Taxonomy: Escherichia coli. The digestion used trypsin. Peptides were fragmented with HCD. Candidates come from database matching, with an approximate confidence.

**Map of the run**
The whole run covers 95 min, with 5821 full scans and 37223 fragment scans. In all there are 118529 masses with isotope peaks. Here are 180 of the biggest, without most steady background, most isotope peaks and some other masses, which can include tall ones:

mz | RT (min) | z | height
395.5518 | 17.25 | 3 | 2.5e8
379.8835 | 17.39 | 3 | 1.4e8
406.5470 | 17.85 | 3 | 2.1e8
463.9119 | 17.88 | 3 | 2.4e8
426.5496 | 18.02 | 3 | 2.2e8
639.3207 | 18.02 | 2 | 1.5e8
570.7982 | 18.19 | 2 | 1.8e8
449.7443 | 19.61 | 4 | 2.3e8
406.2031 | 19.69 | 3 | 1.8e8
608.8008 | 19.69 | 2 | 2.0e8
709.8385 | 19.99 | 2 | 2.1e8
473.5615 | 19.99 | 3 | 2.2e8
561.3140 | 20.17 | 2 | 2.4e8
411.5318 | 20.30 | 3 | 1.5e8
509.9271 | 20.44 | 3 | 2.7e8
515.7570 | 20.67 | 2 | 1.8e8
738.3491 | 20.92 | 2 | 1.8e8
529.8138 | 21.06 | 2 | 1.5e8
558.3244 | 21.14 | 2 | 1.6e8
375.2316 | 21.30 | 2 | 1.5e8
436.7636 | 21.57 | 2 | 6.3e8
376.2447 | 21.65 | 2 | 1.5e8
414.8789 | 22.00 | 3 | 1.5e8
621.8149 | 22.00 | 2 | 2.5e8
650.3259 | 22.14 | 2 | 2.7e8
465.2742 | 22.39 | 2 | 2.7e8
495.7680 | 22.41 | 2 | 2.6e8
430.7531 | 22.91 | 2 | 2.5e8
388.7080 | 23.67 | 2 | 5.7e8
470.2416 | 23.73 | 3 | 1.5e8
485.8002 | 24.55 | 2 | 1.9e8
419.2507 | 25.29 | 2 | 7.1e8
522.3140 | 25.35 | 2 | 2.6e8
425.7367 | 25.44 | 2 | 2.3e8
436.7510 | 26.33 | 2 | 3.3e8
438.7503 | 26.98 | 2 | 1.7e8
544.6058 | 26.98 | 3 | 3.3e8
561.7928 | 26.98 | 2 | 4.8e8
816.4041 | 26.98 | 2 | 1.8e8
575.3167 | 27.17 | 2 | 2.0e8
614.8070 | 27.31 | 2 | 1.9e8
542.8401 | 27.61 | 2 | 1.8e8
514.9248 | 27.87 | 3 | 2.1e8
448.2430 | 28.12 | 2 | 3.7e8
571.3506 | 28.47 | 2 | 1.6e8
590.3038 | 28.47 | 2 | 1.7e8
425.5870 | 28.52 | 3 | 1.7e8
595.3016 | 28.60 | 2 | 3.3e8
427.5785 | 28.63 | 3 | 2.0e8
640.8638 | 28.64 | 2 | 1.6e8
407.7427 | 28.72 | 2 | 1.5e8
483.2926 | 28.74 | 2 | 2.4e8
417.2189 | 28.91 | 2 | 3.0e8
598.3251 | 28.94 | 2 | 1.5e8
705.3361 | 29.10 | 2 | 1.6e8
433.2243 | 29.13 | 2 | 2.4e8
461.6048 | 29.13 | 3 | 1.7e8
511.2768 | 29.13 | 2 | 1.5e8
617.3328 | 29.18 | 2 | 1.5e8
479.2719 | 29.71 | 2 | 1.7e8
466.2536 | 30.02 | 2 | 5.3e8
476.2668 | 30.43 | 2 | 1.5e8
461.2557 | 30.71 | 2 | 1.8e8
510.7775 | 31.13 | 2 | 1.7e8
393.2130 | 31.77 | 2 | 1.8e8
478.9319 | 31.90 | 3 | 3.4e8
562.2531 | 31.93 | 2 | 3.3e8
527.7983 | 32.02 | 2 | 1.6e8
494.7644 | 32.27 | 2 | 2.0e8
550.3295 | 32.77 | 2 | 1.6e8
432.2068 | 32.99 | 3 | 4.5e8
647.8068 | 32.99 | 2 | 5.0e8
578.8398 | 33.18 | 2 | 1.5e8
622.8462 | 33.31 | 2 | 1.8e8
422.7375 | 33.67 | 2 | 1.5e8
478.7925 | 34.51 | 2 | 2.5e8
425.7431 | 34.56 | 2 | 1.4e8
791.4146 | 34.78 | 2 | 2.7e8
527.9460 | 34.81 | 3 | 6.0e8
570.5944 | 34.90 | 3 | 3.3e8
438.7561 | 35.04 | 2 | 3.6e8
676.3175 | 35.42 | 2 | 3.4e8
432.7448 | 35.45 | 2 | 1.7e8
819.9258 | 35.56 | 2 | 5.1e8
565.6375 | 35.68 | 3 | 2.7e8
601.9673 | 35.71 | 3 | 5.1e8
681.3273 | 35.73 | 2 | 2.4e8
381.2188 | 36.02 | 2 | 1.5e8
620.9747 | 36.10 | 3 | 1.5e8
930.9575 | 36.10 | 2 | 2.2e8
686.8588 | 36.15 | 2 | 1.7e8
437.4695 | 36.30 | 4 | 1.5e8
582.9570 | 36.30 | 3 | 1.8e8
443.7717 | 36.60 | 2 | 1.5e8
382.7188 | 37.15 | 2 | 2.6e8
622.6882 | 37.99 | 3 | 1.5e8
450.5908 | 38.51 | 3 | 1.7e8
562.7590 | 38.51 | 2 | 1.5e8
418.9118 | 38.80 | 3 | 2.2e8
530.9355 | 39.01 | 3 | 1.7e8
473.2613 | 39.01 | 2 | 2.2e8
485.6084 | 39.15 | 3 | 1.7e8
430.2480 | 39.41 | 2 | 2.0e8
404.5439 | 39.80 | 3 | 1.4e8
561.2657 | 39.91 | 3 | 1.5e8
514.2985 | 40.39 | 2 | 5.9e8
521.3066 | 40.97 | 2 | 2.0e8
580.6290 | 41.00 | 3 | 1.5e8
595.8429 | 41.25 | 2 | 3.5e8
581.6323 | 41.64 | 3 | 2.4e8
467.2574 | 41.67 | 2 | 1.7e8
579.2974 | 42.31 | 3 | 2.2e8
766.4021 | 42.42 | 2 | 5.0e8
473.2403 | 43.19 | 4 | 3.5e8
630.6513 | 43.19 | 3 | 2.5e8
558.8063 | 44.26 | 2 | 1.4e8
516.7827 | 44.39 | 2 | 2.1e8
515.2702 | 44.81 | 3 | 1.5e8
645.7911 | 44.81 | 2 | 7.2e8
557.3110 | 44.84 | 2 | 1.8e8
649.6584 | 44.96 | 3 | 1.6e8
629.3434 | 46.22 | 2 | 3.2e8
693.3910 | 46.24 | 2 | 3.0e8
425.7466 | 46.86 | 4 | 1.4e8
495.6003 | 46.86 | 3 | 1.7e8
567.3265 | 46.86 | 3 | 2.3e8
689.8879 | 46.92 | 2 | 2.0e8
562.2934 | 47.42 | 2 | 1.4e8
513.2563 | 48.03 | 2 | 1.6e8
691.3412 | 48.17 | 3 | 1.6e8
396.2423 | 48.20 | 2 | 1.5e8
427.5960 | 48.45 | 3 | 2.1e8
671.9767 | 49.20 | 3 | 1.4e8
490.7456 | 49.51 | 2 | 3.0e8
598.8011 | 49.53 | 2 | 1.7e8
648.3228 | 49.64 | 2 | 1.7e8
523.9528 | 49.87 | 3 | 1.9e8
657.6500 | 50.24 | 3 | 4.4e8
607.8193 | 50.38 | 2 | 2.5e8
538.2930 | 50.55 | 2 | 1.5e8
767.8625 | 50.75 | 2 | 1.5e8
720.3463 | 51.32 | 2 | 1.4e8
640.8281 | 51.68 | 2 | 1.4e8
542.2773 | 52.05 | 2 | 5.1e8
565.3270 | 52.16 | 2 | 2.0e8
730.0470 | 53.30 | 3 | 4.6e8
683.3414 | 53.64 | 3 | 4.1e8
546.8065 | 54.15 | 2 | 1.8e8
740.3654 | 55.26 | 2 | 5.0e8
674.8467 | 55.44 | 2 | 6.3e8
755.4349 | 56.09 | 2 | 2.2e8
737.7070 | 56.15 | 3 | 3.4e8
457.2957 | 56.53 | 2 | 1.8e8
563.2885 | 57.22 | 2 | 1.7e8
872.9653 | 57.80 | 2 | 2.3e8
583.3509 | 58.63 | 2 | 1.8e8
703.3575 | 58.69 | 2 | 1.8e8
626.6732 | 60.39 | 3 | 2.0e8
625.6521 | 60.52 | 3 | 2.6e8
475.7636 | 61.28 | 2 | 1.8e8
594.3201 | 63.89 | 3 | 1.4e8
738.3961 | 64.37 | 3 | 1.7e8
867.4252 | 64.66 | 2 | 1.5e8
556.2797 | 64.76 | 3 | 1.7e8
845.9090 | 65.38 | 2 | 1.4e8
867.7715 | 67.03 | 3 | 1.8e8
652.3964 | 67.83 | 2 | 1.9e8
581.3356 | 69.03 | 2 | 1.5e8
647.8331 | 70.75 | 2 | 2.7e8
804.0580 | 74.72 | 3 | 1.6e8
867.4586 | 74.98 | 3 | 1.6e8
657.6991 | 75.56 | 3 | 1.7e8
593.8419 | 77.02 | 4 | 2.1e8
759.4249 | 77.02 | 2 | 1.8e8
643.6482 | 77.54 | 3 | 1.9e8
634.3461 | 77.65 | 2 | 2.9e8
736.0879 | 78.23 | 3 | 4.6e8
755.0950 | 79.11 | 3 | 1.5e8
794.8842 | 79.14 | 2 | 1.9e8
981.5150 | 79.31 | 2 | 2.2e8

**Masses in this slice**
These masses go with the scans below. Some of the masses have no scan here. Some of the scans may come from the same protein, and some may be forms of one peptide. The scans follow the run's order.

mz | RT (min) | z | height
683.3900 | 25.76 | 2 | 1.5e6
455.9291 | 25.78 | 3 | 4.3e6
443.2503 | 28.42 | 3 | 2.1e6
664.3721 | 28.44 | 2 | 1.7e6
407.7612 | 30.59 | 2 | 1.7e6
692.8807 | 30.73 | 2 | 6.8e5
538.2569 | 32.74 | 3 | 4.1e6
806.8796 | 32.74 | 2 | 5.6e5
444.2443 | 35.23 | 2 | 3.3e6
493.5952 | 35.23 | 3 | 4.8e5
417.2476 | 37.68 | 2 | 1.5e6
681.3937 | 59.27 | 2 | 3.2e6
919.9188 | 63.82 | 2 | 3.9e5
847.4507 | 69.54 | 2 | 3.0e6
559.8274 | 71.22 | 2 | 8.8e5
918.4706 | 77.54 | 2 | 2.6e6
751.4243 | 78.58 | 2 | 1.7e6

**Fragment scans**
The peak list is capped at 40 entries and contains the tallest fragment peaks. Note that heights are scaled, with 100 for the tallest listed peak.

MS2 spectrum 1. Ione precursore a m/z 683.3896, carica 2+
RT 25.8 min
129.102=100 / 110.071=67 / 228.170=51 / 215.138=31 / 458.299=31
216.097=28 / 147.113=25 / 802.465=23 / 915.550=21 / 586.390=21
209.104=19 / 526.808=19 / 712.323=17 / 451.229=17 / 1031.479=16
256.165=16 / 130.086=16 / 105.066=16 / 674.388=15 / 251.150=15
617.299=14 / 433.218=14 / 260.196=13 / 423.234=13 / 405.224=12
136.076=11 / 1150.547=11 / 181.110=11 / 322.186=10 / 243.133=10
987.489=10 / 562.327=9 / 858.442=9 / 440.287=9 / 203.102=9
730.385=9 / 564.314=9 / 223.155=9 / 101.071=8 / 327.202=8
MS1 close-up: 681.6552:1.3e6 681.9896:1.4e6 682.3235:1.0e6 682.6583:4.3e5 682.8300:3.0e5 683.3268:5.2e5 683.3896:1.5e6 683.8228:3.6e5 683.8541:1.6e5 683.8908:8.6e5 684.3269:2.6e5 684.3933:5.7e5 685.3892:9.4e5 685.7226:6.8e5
Sequences that fit:
- EIAHLTDKPTLK: 0.99
Annotated peaks: 110.071 [H immonium], 129.102 [y1-H2O], 130.086 [y1-NH3], 147.113 [y1], 181.110 [internal AH-CO], 209.104 [internal AH], 215.138 [a2], 223.155 [internal HL-CO], 243.133 [b2], 251.150 [internal HL], 260.196 [y2], 322.186 [internal IAH], 327.202 [internal KPT], 423.234 [a4], 433.218 [b4-H2O], 440.287 [y4-H2O], 451.229 [b4], 458.299 [y4], 526.808 [y9 2+], 562.327 [y10 2+], 564.314 [b5], 586.390 [y5], 674.388 [precursor-H2O 2+], 802.465 [y7], 915.550 [y8]

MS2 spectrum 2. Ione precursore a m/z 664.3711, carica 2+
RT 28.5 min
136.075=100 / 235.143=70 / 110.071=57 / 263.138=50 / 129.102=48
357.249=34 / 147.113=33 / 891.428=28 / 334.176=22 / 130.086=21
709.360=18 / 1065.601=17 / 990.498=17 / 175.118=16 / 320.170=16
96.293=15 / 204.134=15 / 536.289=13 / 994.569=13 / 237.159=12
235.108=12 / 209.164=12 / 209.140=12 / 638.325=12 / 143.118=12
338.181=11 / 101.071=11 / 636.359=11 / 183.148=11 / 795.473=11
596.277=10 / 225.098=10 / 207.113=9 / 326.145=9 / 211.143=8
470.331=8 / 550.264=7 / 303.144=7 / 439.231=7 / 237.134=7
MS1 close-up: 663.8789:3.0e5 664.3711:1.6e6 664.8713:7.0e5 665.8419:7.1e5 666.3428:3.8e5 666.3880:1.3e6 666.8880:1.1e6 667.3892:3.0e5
Sequences that fit:
- VYAAQSTHLPLK: 0.99
Annotated peaks: 101.071 [Q immonium], 110.071 [H immonium], 129.102 [y1-H2O], 130.086 [y1-NH3], 136.075 [Y immonium], 147.113 [y1], 183.148 [internal LP-CO], 207.113 [internal YA-CO], 211.143 [internal LP], 235.108 [internal YA], 235.143 [a2], 263.138 [b2], 326.145 [internal STH], 334.176 [b3], 357.249 [y3], 439.231 [internal STHL], 470.331 [y4], 795.473 [y7], 994.569 [y9], 1065.601 [y10]

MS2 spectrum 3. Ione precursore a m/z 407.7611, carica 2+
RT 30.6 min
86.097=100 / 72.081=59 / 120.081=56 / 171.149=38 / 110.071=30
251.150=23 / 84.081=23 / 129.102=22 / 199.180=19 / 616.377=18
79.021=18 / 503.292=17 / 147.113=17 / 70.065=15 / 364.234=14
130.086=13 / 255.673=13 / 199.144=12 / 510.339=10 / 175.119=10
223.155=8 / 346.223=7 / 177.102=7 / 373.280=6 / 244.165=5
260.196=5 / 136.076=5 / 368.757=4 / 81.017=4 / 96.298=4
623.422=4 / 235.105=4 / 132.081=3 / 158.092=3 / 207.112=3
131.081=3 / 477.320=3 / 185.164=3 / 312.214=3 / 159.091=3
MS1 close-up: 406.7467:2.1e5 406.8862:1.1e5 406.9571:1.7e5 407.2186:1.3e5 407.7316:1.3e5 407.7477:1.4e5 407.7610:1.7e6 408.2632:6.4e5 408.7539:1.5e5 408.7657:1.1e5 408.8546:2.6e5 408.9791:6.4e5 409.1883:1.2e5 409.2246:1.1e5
Sequences that fit:
- VVIGASIR: 0.90
Annotated peaks: 72.081 [V immonium], 86.097 [L/I immonium], 158.092 [y1-NH3], 171.149 [a2], 175.119 [y1], 199.144 [b2], 503.292 [y5], 616.377 [y6]

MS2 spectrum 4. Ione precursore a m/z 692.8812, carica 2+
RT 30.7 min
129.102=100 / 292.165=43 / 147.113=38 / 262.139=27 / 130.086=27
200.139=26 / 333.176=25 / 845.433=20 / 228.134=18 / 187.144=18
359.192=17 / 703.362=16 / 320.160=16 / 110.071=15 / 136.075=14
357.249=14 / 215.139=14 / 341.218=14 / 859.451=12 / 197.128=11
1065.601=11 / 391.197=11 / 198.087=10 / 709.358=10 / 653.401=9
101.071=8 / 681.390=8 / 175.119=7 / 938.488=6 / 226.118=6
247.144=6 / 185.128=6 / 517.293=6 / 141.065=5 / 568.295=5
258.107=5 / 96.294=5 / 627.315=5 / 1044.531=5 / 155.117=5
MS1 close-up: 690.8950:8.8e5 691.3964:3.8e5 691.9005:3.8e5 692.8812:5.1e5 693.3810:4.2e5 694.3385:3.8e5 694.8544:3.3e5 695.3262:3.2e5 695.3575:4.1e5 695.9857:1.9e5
Sequences that fit:
- [+57.0215]-VYAAQSTHLPLK: 0.35
Annotated peaks: 101.071 [Q immonium], 110.071 [H immonium], 129.102 [a1], 130.086 [y1-NH3], 136.075 [Y immonium], 147.113 [y1], 292.165 [a2], 320.160 [b2], 357.249 [y3], 391.197 [b3], 1065.601 [y10]

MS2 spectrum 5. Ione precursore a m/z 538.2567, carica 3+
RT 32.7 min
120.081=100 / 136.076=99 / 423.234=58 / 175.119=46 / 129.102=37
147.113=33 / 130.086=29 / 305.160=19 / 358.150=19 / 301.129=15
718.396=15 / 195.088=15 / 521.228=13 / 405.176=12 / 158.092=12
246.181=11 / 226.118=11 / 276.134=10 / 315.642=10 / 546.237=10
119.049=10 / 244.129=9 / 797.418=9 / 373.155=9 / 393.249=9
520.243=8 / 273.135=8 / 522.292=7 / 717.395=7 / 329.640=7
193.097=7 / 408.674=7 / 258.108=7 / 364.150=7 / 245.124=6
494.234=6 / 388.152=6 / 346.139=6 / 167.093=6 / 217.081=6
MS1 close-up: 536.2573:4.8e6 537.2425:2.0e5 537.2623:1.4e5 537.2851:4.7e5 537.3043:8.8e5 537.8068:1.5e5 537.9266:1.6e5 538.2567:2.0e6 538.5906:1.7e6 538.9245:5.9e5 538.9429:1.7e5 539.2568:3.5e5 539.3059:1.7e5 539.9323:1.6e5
Sequences that fit:
- YGHYHSAFQEFVK: 0.99
Annotated peaks: 120.081 [F immonium], 129.102 [y1-H2O], 130.086 [y1-NH3], 136.076 [Y immonium], 147.113 [y1], 167.093 [internal GH-CO], 193.097 [a2], 195.088 [internal GH], 246.181 [y2], 258.108 [internal QE], 273.135 [internal HY-CO], 276.134 [internal FQ], 301.129 [internal HY], 329.640 [b5 2+], 358.150 [b3], 364.150 [b6-H2O 2+], 373.155 [b6 2+], 393.249 [y3], 405.176 [internal FQE], 408.674 [b7 2+], 522.292 [y4], 546.237 [b9 2+], 797.418 [y6]

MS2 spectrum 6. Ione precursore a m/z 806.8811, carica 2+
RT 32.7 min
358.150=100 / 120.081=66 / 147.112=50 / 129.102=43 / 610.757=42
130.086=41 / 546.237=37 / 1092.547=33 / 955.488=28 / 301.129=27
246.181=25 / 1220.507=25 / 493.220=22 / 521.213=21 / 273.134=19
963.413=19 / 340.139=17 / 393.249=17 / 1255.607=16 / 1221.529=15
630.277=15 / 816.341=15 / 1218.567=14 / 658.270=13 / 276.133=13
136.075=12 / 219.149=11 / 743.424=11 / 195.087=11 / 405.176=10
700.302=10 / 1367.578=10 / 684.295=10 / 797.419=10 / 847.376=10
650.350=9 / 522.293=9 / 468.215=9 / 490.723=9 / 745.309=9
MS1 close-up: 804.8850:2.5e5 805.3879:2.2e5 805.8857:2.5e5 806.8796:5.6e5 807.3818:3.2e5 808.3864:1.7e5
Same neutral mass as scan 5, in a different charge state and at about the same time. The peaks in common include scan 5's b3, b9 2+, y1, y2, y3, y4 and y6.
Sequences that fit:
- YGHYHSAFQEFVK: 0.99
Annotated peaks: 120.081 [F immonium], 129.102 [y1-H2O], 130.086 [y1-NH3], 136.075 [Y immonium], 147.112 [y1], 195.087 [internal GH], 246.181 [y2], 273.134 [internal HY-CO], 276.133 [internal FQ], 301.129 [internal HY], 340.139 [b3-H2O], 358.150 [b3], 393.249 [y3], 405.176 [internal FQE], 493.220 [a4], 521.213 [b4], 522.293 [y4], 546.237 [b9 2+], 610.757 [b10 2+], 630.277 [a5], 650.350 [y5], 658.270 [b5], 684.295 [b11 2+], 745.309 [b6], 797.419 [y6], 816.341 [b7], 955.488 [y8], 963.413 [b8], 1092.547 [y9], 1220.507 [b10], 1255.607 [y10], 1367.578 [b11]

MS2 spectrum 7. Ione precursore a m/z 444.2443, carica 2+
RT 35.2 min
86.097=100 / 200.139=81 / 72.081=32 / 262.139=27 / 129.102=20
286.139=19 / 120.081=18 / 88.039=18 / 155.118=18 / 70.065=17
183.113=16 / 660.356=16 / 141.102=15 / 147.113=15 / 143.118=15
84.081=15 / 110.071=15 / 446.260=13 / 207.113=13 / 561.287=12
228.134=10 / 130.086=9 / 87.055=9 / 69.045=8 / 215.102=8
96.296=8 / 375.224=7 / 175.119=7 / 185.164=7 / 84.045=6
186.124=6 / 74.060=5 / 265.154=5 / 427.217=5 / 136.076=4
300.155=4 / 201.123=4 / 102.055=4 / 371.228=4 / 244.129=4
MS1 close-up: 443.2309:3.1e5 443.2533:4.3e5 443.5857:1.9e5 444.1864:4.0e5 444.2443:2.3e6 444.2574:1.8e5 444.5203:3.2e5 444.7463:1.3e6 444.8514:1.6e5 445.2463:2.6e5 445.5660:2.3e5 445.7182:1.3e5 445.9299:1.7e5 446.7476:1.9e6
Sequences that fit:
- NIVDAIDK: 0.99
Annotated peaks: 72.081 [V immonium], 84.081 [K-NH3 immonium], 86.097 [L/I immonium], 87.055 [a1], 88.039 [D immonium], 129.102 [y1-H2O], 130.086 [y1-NH3], 147.113 [y1], 200.139 [a2], 215.102 [internal VD], 228.134 [b2], 244.129 [y2-H2O], 262.139 [y2], 286.139 [internal VDA], 300.155 [internal DAI], 375.224 [y3], 446.260 [y4], 561.287 [y5], 660.356 [y6]

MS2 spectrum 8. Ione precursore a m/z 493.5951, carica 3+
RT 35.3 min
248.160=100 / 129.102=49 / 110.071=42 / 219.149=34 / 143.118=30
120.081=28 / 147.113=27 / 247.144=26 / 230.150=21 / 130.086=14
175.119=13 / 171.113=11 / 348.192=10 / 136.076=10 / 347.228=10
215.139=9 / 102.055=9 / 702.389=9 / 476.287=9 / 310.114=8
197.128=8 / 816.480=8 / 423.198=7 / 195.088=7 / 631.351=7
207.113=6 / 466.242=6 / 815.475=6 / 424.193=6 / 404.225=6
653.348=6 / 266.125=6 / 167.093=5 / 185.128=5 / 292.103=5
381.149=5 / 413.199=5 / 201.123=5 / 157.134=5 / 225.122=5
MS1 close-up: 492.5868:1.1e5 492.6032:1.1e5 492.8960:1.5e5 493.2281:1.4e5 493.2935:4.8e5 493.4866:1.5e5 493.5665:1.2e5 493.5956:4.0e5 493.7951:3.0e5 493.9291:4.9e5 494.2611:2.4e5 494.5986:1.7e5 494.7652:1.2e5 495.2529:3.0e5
Sequences that fit:
- ELGIQADVANVH[+57.0215]R: 0.35
- AINALANPTTNSYK as its M+1 isotope: 0.15
More than one peptide fits the precursor and some of the fragments.
Annotated peaks (first sequence): 102.055 [a1], 110.071 [H immonium], 175.119 [y1], 215.139 [a2], 225.122 [b2-H2O], 653.348 [y5]

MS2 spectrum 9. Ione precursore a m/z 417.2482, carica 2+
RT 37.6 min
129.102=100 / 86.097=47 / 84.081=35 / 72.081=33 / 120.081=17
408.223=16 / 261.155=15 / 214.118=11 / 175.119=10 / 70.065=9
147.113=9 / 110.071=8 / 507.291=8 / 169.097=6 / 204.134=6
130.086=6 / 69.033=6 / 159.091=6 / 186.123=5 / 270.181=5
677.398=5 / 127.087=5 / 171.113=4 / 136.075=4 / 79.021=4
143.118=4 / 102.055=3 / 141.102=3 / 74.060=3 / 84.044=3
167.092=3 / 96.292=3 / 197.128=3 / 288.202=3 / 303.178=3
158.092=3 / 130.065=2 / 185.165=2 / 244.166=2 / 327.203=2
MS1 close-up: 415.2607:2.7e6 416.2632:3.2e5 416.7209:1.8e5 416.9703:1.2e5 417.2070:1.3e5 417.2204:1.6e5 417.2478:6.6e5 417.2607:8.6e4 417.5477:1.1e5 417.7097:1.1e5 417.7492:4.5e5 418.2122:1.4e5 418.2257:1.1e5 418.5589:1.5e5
Sequences that fit:
- [+57.0215]-VGIVFGGK: 0.90
Annotated peaks: 72.081 [V immonium], 84.081 [K-NH3 immonium], 86.097 [L/I immonium], 120.081 [F immonium], 129.102 [a1], 130.086 [y1-NH3], 143.118 [internal GI-CO], 147.113 [y1], 171.113 [internal GI], 186.123 [a2], 204.134 [y2], 214.118 [b2], 261.155 [y3], 270.181 [internal GIV], 327.203 [b3], 408.223 [y4], 507.291 [y5], 677.398 [y7]

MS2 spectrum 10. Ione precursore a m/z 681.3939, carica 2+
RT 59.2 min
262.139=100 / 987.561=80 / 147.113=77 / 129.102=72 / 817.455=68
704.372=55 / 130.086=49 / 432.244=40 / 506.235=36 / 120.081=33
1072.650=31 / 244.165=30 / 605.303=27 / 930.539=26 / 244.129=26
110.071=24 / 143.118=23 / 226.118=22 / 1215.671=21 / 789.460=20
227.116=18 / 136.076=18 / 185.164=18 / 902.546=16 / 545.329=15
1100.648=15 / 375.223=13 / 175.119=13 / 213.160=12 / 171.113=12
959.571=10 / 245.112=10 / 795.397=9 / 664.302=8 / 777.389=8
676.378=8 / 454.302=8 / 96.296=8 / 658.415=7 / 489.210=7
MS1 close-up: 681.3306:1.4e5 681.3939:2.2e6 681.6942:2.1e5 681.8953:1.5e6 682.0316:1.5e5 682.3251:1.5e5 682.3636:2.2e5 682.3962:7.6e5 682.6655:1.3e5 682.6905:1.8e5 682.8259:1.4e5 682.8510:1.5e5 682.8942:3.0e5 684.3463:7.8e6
Sequences that fit:
- SRFDVVLLGIDK: 0.99
Annotated peaks: 120.081 [F immonium], 129.102 [y1-H2O], 130.086 [y1-NH3], 143.118 [internal LG-CO], 147.113 [y1], 171.113 [internal LG], 185.164 [internal VL-CO], 213.160 [internal VL], 227.116 [b2-NH3], 244.129 [y2-H2O], 245.112 [y2-NH3], 262.139 [y2], 375.223 [y3], 432.244 [y4], 489.210 [b4-NH3], 506.235 [b4], 545.329 [y5], 605.303 [b5], 658.415 [y6], 676.378 [a6], 704.372 [b6], 789.460 [a7], 817.455 [b7], 902.546 [a8], 930.539 [b8], 959.571 [a9], 987.561 [b9], 1072.650 [a10], 1100.648 [b10], 1215.671 [b11]

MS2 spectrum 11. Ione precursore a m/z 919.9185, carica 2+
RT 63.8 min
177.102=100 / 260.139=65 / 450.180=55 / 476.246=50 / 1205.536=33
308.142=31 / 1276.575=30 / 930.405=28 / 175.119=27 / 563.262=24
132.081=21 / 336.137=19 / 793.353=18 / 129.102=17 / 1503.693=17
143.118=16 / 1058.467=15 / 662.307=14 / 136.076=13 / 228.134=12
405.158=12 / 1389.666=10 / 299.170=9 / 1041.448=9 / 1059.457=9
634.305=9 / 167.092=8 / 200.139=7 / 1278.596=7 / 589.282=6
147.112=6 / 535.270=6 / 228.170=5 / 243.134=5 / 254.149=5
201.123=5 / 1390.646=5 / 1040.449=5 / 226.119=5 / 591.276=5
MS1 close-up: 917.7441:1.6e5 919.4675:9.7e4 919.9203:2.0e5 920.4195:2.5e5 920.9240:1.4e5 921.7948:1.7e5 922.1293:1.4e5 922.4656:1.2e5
Sequences that fit:
- [+57.0215]-FMNLAFQHMADTAER: 0.70
Annotated peaks: 175.119 [y1], 177.102 [a1], 200.139 [internal NL-CO], 228.134 [internal NL], 299.170 [internal NLA], 308.142 [a2], 336.137 [b2], 450.180 [b3], 476.246 [y4], 535.270 [a4], 563.262 [b4], 591.276 [y5], 634.305 [b5], 662.307 [y6], 793.353 [y7], 930.405 [y8], 1040.449 [y9-H2O], 1041.448 [y9-NH3], 1058.467 [y9], 1205.536 [y10], 1276.575 [y11], 1389.666 [y12], 1503.693 [y13]

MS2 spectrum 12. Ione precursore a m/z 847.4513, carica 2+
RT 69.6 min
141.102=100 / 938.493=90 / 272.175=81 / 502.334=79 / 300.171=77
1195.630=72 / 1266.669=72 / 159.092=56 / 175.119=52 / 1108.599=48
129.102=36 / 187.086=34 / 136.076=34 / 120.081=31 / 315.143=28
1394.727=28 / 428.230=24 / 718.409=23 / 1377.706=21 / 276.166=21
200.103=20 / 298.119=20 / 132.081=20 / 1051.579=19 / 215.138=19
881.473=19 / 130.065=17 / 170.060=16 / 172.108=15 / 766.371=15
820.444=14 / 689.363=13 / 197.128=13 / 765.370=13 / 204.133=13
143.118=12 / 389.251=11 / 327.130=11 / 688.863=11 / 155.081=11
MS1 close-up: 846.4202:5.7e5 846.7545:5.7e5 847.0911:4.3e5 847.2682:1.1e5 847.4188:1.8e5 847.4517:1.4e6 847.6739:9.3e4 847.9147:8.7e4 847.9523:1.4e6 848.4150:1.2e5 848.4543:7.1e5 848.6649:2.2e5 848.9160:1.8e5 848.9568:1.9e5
Sequences that fit:
- LWQASGLGYTDLITR: 0.98
Annotated peaks: 136.076 [Y immonium], 159.092 [W immonium], 172.108 [internal QA-CO], 175.119 [y1], 197.128 [internal IT-H2O], 200.103 [internal QA], 215.138 [internal IT], 272.175 [a2], 276.166 [y2], 300.171 [b2], 315.143 [internal WQ], 389.251 [y3], 428.230 [b3], 502.334 [y4], 688.863 [y13-H2O 2+], 689.363 [y13-H2O 2+ 13C], 718.409 [y6], 881.473 [y7], 938.493 [y8], 1051.579 [y9], 1108.599 [y10], 1195.630 [y11], 1266.669 [y12], 1377.706 [y13-NH3], 1394.727 [y13]

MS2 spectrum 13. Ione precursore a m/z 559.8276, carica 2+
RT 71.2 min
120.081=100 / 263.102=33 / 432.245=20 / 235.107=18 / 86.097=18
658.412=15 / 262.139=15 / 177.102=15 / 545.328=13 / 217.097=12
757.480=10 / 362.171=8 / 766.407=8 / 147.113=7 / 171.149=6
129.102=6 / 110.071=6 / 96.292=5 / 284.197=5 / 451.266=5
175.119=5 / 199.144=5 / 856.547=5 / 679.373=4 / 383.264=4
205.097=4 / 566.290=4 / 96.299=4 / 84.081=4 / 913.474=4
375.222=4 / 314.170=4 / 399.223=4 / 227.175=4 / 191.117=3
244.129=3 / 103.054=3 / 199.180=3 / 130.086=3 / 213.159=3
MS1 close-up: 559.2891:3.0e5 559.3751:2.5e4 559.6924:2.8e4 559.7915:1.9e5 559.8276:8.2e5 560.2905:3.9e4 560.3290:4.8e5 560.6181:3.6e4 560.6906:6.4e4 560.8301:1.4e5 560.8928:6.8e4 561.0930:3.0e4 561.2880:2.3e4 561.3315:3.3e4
Against scan 10, the neutral mass is about 243.13 Da lighter. Recurring here: that scan's y1, y2, y3, y4, y5 and y6. Moved by the same mass: that scan's b4 to 263.102 (b2 here), b5 to 362.171 (b3 here).
Sequences that fit:
- FDVVLLGIDK: 0.99
Annotated peaks: 84.081 [K-NH3 immonium], 86.097 [L/I immonium], 120.081 [F immonium], 129.102 [y1-H2O], 130.086 [y1-NH3], 147.113 [y1], 171.149 [internal VV-CO], 199.144 [internal VV], 199.180 [internal LL-CO], 213.159 [internal VL], 227.175 [internal LL], 235.107 [a2], 244.129 [y2-H2O], 262.139 [y2], 263.102 [b2], 284.197 [internal LLG], 314.170 [internal DVV], 362.171 [b3], 375.222 [y3], 383.264 [internal VLLG], 399.223 [internal LGID], 432.245 [y4], 545.328 [y5], 658.412 [y6], 757.480 [y7], 856.547 [y8]
Likely also present: GFFSLDLYR, 2+, precursor 559.29. Ions: 175.119 [y1], 205.097 [b2], 451.266 [y3], 566.290 [y4], 679.373 [y5], 766.407 [y6], 913.474 [y7]

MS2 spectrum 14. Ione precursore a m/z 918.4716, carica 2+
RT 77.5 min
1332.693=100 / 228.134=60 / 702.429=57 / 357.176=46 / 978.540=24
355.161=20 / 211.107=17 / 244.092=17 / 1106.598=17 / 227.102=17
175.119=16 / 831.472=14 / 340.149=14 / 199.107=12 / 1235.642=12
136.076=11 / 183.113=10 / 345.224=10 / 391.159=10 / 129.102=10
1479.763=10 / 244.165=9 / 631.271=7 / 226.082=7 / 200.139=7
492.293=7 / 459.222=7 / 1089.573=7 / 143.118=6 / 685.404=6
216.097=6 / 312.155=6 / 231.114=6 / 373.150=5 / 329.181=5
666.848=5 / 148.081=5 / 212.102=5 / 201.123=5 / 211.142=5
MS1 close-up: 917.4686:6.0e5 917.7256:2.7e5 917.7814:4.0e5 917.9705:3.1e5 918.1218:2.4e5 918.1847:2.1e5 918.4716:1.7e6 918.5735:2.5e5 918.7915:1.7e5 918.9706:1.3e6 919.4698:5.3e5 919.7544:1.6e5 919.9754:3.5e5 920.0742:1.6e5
Sequences that fit:
- LNEFPEQFEPLFGLR: 0.99
Annotated peaks: 175.119 [y1], 199.107 [internal PE-CO], 200.139 [a2], 211.107 [b2-NH3], 211.142 [internal PL], 216.097 [internal NE-CO], 226.082 [internal NE-H2O], 227.102 [internal PE], 228.134 [b2], 244.092 [internal NE], 329.181 [a3], 340.149 [b3-NH3], 345.224 [y3], 355.161 [internal PEQ], 357.176 [b3], 373.150 [internal NEF-H2O], 391.159 [internal NEF], 492.293 [y4], 631.271 [internal PEQFE], 666.848 [y11 2+], 685.404 [y6-NH3], 702.429 [y6], 831.472 [y7], 978.540 [y8], 1089.573 [y9-NH3], 1106.598 [y9], 1235.642 [y10], 1332.693 [y11], 1479.763 [y12]

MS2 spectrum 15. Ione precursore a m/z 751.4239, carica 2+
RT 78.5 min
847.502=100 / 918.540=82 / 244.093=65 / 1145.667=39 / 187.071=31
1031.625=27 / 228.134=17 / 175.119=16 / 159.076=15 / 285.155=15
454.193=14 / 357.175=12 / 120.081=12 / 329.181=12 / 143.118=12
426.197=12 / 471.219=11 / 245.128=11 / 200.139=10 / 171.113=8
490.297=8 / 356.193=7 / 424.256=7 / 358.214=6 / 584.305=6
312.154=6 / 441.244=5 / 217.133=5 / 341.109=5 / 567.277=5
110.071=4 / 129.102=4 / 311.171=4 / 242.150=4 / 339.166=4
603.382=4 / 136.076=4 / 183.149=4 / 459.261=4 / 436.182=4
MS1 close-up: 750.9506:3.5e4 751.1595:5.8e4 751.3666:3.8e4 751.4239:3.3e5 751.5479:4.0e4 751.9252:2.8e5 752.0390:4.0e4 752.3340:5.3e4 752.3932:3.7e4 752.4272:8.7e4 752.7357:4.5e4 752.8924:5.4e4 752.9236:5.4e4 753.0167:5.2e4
Sequences that fit:
- DAGLNIAPFITLTR: 0.99
Annotated peaks: 120.081 [F immonium], 143.118 [internal GL-CO], 159.076 [a2], 171.113 [internal GL], 175.119 [y1], 187.071 [b2], 200.139 [internal LN-CO], 217.133 [internal PF-CO], 228.134 [internal LN], 242.150 [internal AGL], 244.093 [b3], 245.128 [internal PF], 285.155 [internal GLN], 329.181 [a4], 339.166 [b4-H2O], 356.193 [internal AGLN], 357.175 [b4], 358.214 [internal PFI], 424.256 [y7 2+], 454.193 [b5-NH3], 459.261 [internal PFIT], 471.219 [b5], 490.297 [y4], 567.277 [b6-NH3], 584.305 [b6], 603.382 [y5], 847.502 [y7], 918.540 [y8], 1031.625 [y9], 1145.667 [y10]

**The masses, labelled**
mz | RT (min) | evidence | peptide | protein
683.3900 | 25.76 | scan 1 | EIAHLTDKPTLK | hemG
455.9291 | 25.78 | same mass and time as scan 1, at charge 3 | EIAHLTDKPTLK | hemG
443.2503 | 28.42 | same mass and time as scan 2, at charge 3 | VYAAQSTHLPLK | secY
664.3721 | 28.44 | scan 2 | VYAAQSTHLPLK | secY
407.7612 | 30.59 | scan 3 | VVIGASIR | hemG
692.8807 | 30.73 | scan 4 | [+57.0215]-VYAAQSTHLPLK (only a guess) | secY, if the peptide is right
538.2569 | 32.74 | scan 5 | YGHYHSAFQEFVK | hemG
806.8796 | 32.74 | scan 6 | YGHYHSAFQEFVK | hemG
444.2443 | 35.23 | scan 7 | NIVDAIDK | ddlA
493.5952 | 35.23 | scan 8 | ELGIQADVANVH[+57.0215]R (only a guess) | hemG, if the peptide is right
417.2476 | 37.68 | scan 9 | [+57.0215]-VGIVFGGK | ddlA
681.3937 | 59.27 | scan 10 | SRFDVVLLGIDK | ddlA
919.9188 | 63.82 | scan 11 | [+57.0215]-FMNLAFQHMADTAER (uncertain) | yecA, if the peptide is right
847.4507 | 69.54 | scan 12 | LWQASGLGYTDLITR | ddlA
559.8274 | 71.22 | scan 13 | FDVVLLGIDK | ddlA
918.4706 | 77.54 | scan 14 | LNEFPEQFEPLFGLR | yecA
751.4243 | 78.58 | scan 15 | DAGLNIAPFITLTR | ddlA

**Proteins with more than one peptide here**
- Scans 1, 3, 5 and 6: 3 peptides of Protoporphyrinogen IX dehydrogenase [quinone] (hemG, P0ACB6). These scans cover residues 51-71 and 170-181 of its 181 residues. Scan 8 may belong here too.
- Scans 7, 9, 10, 12, 13 and 15: 6 peptides of D-alanine--D-alanine ligase A (ddlA, P0A6J9). These scans cover residues 6-13, 26-45, 150-163 and 331-345 of its 364 residues.